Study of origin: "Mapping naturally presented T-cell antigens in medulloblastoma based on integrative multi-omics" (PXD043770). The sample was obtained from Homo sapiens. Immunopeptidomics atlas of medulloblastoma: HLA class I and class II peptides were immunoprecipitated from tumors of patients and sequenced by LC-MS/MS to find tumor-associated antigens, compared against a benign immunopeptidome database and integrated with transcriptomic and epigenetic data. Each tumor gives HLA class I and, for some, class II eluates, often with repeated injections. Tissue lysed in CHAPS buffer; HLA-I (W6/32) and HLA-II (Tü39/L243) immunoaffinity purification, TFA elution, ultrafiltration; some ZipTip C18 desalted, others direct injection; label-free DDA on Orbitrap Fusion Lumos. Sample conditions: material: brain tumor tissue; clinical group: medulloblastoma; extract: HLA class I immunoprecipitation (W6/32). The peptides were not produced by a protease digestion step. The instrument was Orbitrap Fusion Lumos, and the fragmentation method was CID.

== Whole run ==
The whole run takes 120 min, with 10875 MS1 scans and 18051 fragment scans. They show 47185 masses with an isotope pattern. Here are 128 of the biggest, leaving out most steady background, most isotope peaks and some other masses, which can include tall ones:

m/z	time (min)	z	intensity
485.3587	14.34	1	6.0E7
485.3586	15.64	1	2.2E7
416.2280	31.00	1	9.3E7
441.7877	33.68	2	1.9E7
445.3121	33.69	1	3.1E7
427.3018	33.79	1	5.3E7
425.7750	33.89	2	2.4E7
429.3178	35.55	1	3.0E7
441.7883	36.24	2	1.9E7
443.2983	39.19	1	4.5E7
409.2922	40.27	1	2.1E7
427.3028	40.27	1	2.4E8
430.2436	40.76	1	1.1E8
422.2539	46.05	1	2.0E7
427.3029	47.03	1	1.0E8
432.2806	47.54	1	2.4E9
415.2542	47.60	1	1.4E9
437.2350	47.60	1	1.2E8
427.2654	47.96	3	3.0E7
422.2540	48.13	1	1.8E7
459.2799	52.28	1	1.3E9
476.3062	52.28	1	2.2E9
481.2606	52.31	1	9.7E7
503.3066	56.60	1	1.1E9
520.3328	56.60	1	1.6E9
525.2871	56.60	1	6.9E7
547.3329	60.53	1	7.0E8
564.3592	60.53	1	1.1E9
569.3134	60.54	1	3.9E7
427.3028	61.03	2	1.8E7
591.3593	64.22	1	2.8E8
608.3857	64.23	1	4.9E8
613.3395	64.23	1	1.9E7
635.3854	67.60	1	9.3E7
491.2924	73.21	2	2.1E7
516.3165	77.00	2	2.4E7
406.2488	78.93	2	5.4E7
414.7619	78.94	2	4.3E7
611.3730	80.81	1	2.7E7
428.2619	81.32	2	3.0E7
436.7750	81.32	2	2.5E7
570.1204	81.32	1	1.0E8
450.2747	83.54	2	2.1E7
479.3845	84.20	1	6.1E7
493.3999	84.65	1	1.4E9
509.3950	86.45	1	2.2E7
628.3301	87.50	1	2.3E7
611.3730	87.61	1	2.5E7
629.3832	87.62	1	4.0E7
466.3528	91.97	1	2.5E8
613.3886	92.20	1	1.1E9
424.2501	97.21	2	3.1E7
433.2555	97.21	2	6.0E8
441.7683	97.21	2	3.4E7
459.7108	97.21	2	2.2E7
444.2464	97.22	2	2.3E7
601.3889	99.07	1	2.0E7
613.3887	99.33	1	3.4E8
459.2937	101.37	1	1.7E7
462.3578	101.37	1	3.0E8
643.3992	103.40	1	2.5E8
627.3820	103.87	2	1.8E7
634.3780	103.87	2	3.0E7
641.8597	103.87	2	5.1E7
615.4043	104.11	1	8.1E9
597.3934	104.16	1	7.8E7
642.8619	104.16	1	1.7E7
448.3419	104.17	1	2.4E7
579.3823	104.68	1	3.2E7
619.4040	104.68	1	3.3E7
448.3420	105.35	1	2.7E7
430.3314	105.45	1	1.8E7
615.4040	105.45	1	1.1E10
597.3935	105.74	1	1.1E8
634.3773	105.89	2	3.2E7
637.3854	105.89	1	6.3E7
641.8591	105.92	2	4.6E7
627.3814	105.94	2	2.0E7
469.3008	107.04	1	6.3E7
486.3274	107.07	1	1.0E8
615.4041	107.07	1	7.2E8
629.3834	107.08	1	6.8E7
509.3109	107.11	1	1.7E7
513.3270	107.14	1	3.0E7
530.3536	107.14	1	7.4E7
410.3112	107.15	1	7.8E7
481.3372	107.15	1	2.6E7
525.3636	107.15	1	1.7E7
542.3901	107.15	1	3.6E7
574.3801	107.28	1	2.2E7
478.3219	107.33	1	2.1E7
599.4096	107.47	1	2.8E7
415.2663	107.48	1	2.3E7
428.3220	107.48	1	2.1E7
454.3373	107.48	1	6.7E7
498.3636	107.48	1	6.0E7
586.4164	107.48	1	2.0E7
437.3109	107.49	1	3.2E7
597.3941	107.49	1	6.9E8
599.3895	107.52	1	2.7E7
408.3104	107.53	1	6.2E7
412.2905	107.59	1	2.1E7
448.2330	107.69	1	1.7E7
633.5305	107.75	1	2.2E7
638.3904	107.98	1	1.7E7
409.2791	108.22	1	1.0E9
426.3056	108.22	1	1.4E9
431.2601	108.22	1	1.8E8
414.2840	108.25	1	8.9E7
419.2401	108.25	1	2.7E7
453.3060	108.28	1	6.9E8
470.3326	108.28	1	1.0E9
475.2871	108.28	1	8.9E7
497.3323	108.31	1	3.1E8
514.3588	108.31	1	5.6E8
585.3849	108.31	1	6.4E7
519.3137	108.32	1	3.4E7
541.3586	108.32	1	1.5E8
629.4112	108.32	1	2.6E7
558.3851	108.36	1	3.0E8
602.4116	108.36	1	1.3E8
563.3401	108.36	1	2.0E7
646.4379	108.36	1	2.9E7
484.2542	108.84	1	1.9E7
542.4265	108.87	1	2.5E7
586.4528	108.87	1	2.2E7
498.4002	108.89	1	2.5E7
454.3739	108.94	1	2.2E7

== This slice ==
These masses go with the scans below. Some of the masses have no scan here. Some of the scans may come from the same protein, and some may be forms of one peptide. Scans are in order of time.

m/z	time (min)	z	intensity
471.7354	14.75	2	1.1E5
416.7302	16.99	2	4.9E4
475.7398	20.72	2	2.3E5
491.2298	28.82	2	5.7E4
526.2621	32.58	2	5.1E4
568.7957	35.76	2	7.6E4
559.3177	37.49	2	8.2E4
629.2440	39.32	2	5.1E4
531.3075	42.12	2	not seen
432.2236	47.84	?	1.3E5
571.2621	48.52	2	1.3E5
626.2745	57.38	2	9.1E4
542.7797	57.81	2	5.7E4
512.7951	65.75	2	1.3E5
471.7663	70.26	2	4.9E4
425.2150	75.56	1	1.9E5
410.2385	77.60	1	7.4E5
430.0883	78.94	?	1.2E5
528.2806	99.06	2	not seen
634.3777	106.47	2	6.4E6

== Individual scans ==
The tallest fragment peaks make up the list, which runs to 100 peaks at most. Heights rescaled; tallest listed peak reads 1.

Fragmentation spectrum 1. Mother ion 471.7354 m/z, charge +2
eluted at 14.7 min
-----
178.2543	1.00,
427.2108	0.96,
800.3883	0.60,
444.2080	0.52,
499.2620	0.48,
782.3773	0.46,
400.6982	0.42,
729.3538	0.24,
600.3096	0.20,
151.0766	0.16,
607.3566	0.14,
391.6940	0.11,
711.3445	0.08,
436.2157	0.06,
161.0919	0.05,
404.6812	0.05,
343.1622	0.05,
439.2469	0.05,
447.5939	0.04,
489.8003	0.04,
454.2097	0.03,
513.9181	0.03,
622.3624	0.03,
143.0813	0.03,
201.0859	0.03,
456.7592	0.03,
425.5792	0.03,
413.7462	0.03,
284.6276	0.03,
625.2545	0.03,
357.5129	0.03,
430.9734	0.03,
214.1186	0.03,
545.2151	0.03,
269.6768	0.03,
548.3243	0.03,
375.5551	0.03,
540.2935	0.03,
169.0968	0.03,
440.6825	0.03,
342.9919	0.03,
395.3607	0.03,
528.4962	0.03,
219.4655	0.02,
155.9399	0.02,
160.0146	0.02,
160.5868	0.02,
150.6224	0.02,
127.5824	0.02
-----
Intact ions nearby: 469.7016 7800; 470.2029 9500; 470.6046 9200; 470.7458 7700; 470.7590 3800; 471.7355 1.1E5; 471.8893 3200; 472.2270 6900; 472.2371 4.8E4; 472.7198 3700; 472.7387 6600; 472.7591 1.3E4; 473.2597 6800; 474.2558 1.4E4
Best candidate: AAAERPGEAA 0.99
Protein: Myristoylated alanine-rich C-kinase substrate (MARCKS, P29966)
Peaks accounted for: b2 = 143.0813, y2 = 161.0919, internal AE = 201.0859, b3 = 214.1186, b4 = 343.1622, b8^2+ = 391.6940, y8^2+ = 400.6982, b9^2+ = 427.2108, y9^2+ = 436.2157, y5 = 444.2080, b5 = 499.2620, y6 = 600.3096, y7-18 = 711.3445, y7 = 729.3538, b8 = 782.3773, y8 = 800.3883

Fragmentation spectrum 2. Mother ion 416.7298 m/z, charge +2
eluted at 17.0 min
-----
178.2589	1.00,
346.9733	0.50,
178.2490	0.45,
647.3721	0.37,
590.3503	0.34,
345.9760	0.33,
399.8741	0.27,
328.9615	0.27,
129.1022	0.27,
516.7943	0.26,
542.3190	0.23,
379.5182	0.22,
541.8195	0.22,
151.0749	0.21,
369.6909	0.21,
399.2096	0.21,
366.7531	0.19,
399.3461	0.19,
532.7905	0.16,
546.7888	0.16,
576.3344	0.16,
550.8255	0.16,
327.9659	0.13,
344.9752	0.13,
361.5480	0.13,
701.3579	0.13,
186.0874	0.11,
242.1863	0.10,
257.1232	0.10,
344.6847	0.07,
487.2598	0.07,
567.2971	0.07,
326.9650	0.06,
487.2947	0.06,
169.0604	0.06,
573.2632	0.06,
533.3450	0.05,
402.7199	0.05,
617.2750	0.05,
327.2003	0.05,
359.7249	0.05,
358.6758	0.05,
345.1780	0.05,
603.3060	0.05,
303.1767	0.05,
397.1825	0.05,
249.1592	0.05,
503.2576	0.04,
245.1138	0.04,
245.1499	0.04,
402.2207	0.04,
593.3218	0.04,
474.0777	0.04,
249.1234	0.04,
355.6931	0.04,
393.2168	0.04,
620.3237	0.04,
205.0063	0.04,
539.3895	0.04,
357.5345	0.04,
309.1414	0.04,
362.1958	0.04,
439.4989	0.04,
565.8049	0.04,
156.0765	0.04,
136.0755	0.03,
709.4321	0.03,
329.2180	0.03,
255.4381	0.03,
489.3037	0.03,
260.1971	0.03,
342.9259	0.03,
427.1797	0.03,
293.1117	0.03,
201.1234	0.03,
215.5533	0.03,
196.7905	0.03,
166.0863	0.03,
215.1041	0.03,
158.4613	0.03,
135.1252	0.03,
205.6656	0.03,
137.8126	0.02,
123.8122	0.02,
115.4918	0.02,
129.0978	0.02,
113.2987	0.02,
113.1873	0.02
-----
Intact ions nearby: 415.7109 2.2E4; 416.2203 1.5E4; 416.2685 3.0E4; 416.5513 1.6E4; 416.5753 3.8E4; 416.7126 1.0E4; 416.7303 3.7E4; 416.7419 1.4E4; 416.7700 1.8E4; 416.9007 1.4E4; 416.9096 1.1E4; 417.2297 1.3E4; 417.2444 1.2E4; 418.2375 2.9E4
Best candidate: GQASASAKI 0.85; or something unlisted 0.15
Protein: Insulin-like growth factor-binding protein 7 (IGFBP7, Q16270)
Peaks accounted for: b2-17 = 169.0604, b2 = 186.0874, y4-17^2+ = 201.1234, y2-18 = 242.1863, b3 = 257.1232, y2 = 260.1971, b5-18 = 397.1825, y5 = 489.3037, b7 = 573.2632, y6 = 576.3344, y7 = 647.3721, b8 = 701.3579

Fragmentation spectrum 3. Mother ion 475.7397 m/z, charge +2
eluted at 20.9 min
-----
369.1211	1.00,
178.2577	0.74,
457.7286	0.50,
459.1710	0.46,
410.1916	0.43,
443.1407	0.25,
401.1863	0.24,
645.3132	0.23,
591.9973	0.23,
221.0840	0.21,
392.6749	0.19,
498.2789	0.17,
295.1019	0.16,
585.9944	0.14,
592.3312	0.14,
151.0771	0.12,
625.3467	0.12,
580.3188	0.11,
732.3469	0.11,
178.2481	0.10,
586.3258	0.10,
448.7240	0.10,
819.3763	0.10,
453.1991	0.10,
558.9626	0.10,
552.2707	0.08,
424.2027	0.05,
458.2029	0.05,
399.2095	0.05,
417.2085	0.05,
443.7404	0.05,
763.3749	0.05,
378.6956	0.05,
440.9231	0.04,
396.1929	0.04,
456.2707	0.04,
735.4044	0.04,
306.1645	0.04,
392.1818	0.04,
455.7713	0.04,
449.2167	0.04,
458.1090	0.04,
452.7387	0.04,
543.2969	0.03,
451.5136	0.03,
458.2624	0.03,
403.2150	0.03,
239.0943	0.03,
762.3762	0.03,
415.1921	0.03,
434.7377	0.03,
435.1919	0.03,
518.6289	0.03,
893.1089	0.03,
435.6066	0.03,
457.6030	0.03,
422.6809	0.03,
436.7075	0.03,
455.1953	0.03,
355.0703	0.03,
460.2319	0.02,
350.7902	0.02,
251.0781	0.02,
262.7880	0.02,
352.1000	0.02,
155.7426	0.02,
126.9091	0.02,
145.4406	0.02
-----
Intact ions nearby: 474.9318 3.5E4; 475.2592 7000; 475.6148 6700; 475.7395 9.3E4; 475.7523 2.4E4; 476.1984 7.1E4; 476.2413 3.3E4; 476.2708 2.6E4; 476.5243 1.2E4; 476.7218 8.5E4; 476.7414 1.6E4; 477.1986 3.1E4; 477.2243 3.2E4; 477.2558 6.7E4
Best candidate: GRGQVM[Oxidation]SSL 0.99
Protein: Interleukin-32 (IL32, P24001)
Peaks accounted for: y3 = 306.1645, b4 = 399.2095, b8-18^2+ = 401.1863, b8^2+ = 410.1916, y4-18 = 435.1919, p-64^2+ = 443.7404, y4 = 453.1991, b5 = 498.2789, y5 = 552.2707, b6 = 645.3132, b7 = 732.3469, b8 = 819.3763

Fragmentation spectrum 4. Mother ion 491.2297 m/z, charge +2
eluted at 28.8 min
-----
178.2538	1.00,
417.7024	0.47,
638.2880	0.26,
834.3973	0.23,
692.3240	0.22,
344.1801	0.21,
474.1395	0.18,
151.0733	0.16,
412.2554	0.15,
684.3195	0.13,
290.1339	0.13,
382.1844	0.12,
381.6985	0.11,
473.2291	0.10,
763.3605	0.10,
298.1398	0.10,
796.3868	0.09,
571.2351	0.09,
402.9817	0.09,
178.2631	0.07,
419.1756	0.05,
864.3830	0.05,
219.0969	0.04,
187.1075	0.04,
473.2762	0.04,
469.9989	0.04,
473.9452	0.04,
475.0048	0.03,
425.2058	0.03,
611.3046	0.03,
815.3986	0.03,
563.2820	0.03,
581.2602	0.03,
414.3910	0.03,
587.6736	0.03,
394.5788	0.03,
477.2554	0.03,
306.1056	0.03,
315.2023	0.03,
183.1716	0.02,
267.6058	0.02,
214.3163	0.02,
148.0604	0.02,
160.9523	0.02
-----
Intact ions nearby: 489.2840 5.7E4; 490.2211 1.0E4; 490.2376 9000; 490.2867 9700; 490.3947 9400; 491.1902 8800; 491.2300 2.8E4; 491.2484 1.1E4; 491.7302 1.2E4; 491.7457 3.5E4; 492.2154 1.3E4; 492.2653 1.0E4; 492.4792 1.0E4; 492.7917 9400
Best candidate: PEAPPAEAAE 0.99
Protein: Myristoylated alanine-rich C-kinase substrate (MARCKS, P29966)
Peaks accounted for: y1 = 148.0604, y2 = 219.0969, y3 = 290.1339, b3 = 298.1398, y4 = 419.1756, b6 = 563.2820, y7 = 684.3195, b7 = 692.3240, b8 = 763.3605, b9 = 834.3973

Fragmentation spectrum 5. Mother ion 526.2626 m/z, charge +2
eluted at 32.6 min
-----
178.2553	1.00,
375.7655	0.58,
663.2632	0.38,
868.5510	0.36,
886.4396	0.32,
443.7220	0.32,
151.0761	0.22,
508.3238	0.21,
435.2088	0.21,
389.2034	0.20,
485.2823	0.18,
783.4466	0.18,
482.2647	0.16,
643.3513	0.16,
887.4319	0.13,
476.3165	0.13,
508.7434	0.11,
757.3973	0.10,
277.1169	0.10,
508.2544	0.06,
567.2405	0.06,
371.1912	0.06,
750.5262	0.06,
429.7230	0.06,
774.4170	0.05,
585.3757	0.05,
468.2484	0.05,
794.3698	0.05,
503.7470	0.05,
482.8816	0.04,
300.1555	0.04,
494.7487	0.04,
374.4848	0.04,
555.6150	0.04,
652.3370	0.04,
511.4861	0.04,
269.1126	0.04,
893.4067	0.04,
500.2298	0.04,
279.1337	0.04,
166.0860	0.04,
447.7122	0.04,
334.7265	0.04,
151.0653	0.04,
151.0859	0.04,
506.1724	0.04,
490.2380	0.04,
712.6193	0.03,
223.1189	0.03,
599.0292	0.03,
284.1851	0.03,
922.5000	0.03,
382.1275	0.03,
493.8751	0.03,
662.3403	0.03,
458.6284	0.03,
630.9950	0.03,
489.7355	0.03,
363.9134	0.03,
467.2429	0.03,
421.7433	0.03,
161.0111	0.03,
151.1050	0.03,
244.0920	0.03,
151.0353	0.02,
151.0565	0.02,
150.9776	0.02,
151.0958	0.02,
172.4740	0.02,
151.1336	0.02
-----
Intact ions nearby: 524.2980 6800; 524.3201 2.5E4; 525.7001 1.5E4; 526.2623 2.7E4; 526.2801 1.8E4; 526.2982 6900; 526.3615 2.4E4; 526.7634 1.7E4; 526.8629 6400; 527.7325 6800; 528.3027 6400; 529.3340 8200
Best candidate: TRNISANEF 0.98
Protein: 55 kDa erythrocyte membrane protein (MPP1, Q00013)
Peaks accounted for: y1 = 166.0860, y2-18 = 277.1169, b8-17^2+ = 435.2088, b8^2+ = 443.7220, b4 = 485.2823, y5 = 567.2405, b6 = 643.3513, b7 = 757.3973, y7 = 794.3698, b8 = 886.4396

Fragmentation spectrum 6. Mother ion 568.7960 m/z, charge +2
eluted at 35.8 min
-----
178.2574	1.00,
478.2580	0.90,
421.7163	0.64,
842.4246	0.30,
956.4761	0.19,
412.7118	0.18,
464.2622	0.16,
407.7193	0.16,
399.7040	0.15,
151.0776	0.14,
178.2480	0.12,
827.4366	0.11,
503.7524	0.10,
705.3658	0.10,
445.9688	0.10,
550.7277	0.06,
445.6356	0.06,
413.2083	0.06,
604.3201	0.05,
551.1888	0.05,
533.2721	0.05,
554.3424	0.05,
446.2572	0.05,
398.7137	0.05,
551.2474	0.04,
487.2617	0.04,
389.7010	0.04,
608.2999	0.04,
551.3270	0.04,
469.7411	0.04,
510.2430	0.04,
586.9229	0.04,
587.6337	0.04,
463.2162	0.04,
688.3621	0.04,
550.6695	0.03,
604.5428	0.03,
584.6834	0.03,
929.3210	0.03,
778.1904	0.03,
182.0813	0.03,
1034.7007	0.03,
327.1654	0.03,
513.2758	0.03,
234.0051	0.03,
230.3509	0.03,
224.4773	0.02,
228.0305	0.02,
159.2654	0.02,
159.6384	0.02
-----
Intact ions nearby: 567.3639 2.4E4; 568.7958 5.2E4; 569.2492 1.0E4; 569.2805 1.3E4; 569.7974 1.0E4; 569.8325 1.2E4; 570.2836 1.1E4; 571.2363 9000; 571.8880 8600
Best candidate: NRLGYTHLY 0.90
Protein: Dolichyl-diphosphooligosaccharide--protein glycosyltransferase 48 kDa subunit (DDOST, P39656)
Peaks accounted for: y1 = 182.0813, b7-18^2+ = 412.7118, b7^2+ = 421.7163, b8-17^2+ = 469.7411, b8^2+ = 478.2580, y4 = 533.2721, b5 = 604.3201, b6 = 705.3658, b7 = 842.4246

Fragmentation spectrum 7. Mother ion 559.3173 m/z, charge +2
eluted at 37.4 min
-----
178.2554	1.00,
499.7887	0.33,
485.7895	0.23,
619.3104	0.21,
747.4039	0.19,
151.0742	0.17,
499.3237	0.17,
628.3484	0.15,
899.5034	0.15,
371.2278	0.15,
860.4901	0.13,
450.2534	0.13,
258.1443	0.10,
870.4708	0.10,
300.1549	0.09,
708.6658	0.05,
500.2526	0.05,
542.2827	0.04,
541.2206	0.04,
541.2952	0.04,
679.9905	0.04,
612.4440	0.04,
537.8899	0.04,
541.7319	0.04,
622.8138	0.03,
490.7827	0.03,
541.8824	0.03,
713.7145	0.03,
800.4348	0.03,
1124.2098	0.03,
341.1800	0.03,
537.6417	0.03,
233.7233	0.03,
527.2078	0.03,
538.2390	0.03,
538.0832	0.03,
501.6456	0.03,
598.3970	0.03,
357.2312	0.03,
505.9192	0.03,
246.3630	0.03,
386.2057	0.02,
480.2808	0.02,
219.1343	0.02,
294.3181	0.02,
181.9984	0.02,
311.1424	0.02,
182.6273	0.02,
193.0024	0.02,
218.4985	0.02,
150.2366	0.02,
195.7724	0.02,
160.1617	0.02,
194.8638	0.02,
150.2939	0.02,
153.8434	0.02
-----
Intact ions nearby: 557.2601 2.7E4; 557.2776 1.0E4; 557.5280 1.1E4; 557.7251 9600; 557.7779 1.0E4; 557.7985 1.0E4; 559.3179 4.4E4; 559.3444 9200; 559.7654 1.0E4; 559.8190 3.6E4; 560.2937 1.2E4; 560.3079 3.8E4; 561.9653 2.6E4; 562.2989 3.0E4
Best candidate: TGVLKPGM[Oxidation]VVT 0.95
Protein: Elongation factor 1-alpha 1 (EEF1A1, P68104) (or a close relative)
Peaks accounted for: y2 = 219.1343, b3 = 258.1443, b4 = 371.2278, b9^2+ = 450.2534, y9^2+ = 480.2808, b10-18^2+ = 490.7827, b5 = 499.3237, b10^2+ = 499.7887, internal PGM[Oxidation]VV = 500.2526, y6 = 619.3104, y7 = 747.4039, b8 = 800.4348, y8 = 860.4901, b9 = 899.5034

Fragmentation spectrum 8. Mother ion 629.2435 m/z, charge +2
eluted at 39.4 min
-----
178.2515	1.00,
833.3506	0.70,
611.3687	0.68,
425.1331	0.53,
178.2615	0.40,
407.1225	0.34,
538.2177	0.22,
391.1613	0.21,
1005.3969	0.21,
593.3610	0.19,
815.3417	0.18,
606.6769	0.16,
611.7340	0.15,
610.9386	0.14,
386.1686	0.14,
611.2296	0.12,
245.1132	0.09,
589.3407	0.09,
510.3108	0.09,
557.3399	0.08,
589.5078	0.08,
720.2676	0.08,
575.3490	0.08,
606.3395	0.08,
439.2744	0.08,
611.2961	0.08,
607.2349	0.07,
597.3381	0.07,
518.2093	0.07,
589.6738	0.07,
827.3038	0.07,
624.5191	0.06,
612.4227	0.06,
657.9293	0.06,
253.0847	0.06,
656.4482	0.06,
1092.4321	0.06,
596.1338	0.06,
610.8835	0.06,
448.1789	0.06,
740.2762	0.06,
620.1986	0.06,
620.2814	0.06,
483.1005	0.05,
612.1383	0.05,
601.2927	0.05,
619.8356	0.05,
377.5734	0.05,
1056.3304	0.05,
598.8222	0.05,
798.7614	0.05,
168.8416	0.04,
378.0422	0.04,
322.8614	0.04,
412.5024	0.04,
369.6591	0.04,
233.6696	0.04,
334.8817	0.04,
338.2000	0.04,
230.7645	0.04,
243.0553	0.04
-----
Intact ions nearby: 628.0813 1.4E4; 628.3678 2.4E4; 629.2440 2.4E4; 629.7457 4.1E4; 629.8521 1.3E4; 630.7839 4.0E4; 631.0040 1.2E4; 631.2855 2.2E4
Best candidate: SLDDSDSLGDSM[Oxidation] 0.99
Protein: Neuronal migration protein doublecortin (DCX, O43602)
Peaks accounted for: y2 = 253.0847, y4-18 = 407.1225, y4 = 425.1331, b5 = 518.2093, y5 = 538.2177, y6-18 = 607.2349, b7 = 720.2676, y7 = 740.2762, b8-18 = 815.3417, y8 = 827.3038, b8 = 833.3506, b10 = 1005.3969, b11 = 1092.4321

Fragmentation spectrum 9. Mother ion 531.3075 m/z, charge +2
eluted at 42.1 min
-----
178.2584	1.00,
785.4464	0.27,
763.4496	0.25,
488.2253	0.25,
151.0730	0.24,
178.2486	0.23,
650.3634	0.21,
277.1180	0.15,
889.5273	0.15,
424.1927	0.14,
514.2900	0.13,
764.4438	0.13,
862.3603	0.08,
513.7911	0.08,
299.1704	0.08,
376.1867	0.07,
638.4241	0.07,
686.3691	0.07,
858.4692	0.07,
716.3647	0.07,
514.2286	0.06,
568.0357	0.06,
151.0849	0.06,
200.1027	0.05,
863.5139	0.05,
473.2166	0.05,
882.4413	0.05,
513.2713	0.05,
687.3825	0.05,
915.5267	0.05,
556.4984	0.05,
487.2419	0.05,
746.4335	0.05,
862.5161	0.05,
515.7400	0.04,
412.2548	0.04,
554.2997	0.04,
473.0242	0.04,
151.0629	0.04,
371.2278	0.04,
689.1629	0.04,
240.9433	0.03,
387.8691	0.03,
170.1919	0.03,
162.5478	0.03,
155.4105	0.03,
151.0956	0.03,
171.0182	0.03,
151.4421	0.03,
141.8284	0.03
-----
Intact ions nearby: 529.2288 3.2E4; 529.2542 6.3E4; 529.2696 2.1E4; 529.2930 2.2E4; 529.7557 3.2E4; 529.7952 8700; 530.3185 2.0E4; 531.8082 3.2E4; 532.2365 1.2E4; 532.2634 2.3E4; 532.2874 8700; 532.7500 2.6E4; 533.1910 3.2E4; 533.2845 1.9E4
Best candidate: AQVIILNHPG 0.99
Protein: Elongation factor 1-alpha 1 (EEF1A1, P68104) (or a close relative)
Peaks accounted for: b2 = 200.1027, b3 = 299.1704, b4 = 412.2548, y4 = 424.1927, b6 = 638.4241, y6 = 650.3634, y7 = 763.4496, y8 = 862.5161, b8 = 889.5273

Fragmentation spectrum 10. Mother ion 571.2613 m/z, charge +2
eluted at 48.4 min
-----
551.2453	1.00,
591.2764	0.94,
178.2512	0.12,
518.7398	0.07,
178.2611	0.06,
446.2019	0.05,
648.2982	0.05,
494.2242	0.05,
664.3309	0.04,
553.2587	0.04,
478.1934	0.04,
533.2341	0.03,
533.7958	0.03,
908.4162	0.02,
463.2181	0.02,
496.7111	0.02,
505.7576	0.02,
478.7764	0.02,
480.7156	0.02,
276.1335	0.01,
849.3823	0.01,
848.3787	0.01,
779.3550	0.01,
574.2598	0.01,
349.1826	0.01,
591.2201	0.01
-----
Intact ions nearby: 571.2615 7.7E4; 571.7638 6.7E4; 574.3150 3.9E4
Best candidate: FQSDIGPYQS 0.99
Protein: Secreted frizzled-related protein 1 (SFRP1, Q8N474)
Peaks accounted for: b2 = 276.1335, internal GPYQ = 446.2019, b4 = 478.1934, y4 = 494.2242, y5-18 = 533.2341, y5 = 551.2453, b5 = 591.2764, b6 = 648.2982, y6 = 664.3309, y7 = 779.3550, y8-18 = 848.3787, y8-18 M+1 = 849.3823, b8 = 908.4162

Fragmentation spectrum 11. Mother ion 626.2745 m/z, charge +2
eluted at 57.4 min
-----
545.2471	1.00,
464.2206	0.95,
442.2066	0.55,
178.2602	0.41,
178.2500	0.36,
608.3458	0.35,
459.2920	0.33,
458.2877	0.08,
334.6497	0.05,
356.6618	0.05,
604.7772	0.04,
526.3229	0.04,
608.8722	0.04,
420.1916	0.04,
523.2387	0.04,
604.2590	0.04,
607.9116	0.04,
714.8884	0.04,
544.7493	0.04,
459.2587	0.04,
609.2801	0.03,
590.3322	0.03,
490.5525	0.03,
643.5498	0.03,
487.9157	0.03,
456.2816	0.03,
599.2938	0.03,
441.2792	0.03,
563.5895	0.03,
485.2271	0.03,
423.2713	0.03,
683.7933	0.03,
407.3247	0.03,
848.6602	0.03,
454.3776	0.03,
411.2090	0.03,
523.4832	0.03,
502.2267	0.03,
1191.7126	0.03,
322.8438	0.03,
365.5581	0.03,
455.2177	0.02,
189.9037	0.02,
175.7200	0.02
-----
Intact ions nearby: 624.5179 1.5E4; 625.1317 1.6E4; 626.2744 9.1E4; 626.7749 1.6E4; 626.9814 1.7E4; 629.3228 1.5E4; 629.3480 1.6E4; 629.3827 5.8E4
Best candidate: unassigned

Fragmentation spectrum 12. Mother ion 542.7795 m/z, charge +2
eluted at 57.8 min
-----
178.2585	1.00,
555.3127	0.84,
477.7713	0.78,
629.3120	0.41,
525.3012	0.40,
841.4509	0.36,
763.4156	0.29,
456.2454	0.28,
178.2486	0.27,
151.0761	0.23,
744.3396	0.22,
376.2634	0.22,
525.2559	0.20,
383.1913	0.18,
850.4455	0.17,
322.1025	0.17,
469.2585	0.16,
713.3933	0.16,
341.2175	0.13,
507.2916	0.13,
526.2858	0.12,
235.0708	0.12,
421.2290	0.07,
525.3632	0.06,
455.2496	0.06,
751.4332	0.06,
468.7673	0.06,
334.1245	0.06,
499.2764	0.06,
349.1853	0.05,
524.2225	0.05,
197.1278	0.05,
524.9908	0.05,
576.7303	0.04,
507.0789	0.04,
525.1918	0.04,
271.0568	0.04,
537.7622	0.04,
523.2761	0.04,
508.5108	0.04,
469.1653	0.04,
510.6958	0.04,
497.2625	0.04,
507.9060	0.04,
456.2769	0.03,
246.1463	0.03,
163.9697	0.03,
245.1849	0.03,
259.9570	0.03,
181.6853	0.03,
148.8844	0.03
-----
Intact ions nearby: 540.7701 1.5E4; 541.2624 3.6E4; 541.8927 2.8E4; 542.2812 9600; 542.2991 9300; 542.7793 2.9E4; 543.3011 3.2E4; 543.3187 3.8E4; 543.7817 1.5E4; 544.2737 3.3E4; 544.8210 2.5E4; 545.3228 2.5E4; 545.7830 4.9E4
Best candidate: GAIVDVPVGEE 0.90
Protein: ATP synthase F(1) complex subunit alpha, mitochondrial (ATP5F1A, P25705)
Peaks accounted for: y3 = 334.1245, b4 = 341.2175, internal PVGE = 383.1913, b5 = 456.2454, b6 = 555.3127, y6 = 629.3120, y7 = 744.3396, b8 = 751.4332

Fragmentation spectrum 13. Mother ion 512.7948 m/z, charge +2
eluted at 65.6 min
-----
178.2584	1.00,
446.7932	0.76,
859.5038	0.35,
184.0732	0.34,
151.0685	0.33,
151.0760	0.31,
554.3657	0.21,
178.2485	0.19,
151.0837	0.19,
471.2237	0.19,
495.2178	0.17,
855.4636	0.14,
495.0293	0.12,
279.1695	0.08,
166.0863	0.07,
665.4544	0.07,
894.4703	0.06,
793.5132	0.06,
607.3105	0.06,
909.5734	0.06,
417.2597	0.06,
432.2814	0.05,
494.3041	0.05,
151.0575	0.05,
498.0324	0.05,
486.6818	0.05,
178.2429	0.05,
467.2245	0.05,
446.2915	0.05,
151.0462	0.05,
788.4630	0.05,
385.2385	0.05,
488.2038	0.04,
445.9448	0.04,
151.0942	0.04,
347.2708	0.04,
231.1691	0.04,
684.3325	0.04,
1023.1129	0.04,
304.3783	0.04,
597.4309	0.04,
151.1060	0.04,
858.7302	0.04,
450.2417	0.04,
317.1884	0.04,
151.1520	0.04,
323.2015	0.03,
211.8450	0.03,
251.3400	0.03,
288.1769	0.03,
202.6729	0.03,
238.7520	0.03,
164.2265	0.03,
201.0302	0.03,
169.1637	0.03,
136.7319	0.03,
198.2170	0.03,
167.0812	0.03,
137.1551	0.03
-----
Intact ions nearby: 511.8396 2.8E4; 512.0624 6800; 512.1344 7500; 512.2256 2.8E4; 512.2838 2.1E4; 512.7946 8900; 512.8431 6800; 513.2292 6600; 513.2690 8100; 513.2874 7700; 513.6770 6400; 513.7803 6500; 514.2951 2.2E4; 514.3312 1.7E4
Best candidate: KVLNVSFAF 0.85; or something unlisted 0.15
Protein: Alpha-parvin (PARVA, Q9NVD7)
Peaks accounted for: y1 = 166.0863, y4 = 471.2237, b5 = 554.3657, y6 = 684.3325, b7 = 788.4630, b8 = 859.5038

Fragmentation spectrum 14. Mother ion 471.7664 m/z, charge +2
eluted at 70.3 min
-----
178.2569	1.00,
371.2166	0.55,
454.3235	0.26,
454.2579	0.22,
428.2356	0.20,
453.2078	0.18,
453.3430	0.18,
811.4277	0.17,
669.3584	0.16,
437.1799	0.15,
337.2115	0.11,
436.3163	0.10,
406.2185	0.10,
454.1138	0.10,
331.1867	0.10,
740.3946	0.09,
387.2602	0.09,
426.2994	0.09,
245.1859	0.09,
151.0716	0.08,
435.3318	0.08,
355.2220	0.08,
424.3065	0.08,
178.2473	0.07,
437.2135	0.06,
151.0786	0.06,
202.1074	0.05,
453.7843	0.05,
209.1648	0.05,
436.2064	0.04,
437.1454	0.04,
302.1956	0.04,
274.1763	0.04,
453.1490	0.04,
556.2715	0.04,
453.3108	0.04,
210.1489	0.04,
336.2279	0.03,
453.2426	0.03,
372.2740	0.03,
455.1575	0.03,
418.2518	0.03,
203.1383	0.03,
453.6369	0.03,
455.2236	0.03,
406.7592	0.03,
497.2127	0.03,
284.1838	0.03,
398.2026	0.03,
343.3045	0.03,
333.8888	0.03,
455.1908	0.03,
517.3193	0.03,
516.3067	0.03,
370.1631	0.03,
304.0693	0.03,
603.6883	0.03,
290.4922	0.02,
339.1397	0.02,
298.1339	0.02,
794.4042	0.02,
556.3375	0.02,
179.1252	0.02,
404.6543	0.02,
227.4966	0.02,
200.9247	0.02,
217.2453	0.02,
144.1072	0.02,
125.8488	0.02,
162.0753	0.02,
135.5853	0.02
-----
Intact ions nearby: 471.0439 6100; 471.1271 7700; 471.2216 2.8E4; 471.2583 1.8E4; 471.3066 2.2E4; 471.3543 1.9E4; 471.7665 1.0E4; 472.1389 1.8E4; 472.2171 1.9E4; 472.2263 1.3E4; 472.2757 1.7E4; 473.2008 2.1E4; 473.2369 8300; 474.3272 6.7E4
Best candidate: GLQQELAAL 0.90
Protein: SUN domain-containing protein 2 (SUN2, Q9UH99)
Peaks accounted for: y2 = 203.1383, y3 = 274.1763, y4 = 387.2602, y5 = 516.3067, b5 = 556.2715, b6 = 669.3584, b7 = 740.3946, b8-17 = 794.4042, b8 = 811.4277

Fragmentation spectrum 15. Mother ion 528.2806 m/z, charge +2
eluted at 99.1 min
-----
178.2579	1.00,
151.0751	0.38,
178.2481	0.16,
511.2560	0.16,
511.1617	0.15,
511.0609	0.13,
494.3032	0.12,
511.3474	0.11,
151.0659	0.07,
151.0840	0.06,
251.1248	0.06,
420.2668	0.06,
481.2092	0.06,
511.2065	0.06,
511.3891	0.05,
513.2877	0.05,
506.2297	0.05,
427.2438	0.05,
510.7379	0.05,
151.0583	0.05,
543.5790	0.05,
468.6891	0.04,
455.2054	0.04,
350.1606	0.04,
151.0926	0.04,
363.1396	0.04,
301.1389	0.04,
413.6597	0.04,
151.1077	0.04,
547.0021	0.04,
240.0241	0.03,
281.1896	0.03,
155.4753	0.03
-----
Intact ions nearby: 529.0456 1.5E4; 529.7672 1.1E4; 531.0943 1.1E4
Best candidate: no confident match

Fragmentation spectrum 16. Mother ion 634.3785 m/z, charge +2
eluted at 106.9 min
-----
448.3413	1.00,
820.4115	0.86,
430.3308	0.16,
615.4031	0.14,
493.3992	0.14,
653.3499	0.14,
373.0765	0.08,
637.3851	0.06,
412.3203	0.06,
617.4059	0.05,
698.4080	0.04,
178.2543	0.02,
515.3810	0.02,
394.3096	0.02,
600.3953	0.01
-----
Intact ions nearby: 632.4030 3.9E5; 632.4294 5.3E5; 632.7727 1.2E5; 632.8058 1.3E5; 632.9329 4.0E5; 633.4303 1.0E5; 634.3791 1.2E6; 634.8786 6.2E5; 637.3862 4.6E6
Best candidate: none found

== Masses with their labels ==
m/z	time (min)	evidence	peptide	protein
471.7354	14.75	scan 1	AAAERPGEAA	MARCKS
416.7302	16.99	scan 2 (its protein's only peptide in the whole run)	GQASASAKI	IGFBP7 (rests on one peptide)
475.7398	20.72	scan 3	GRGQVM[Oxidation]SSL	IL32
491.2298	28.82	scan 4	PEAPPAEAAE	MARCKS
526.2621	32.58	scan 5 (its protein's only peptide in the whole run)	TRNISANEF	MPP1 (rests on one peptide)
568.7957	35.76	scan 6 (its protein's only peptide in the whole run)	NRLGYTHLY	DDOST (rests on one peptide)
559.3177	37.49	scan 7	TGVLKPGM[Oxidation]VVT	EEF1A1 (or a close relative)
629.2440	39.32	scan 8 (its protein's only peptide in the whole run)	SLDDSDSLGDSM[Oxidation]	DCX (rests on one peptide)
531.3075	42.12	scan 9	AQVIILNHPG	EEF1A1 (or a close relative)
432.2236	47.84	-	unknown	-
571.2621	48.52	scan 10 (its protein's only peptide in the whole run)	FQSDIGPYQS	SFRP1 (rests on one peptide)
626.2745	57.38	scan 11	unknown	-
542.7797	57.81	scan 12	GAIVDVPVGEE	ATP5F1A
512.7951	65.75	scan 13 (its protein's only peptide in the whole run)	KVLNVSFAF	PARVA (rests on one peptide)
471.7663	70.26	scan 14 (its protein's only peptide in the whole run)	GLQQELAAL	SUN2 (rests on one peptide)
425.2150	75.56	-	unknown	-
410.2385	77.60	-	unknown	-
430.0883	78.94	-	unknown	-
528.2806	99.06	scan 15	unknown	-
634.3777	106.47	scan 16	unknown	-

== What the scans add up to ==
- Scans 1 and 4: 2 peptides of Myristoylated alanine-rich C-kinase substrate (MARCKS, P29966). These scans cover residues 14-23 and 323-332 of its 332 residues.
- Scans 7 and 9: 2 peptides of Elongation factor 1-alpha 1 (EEF1A1, P68104). These scans cover residues 269-279 and 342-351 of its 462 residues. Each could also come from a close relative.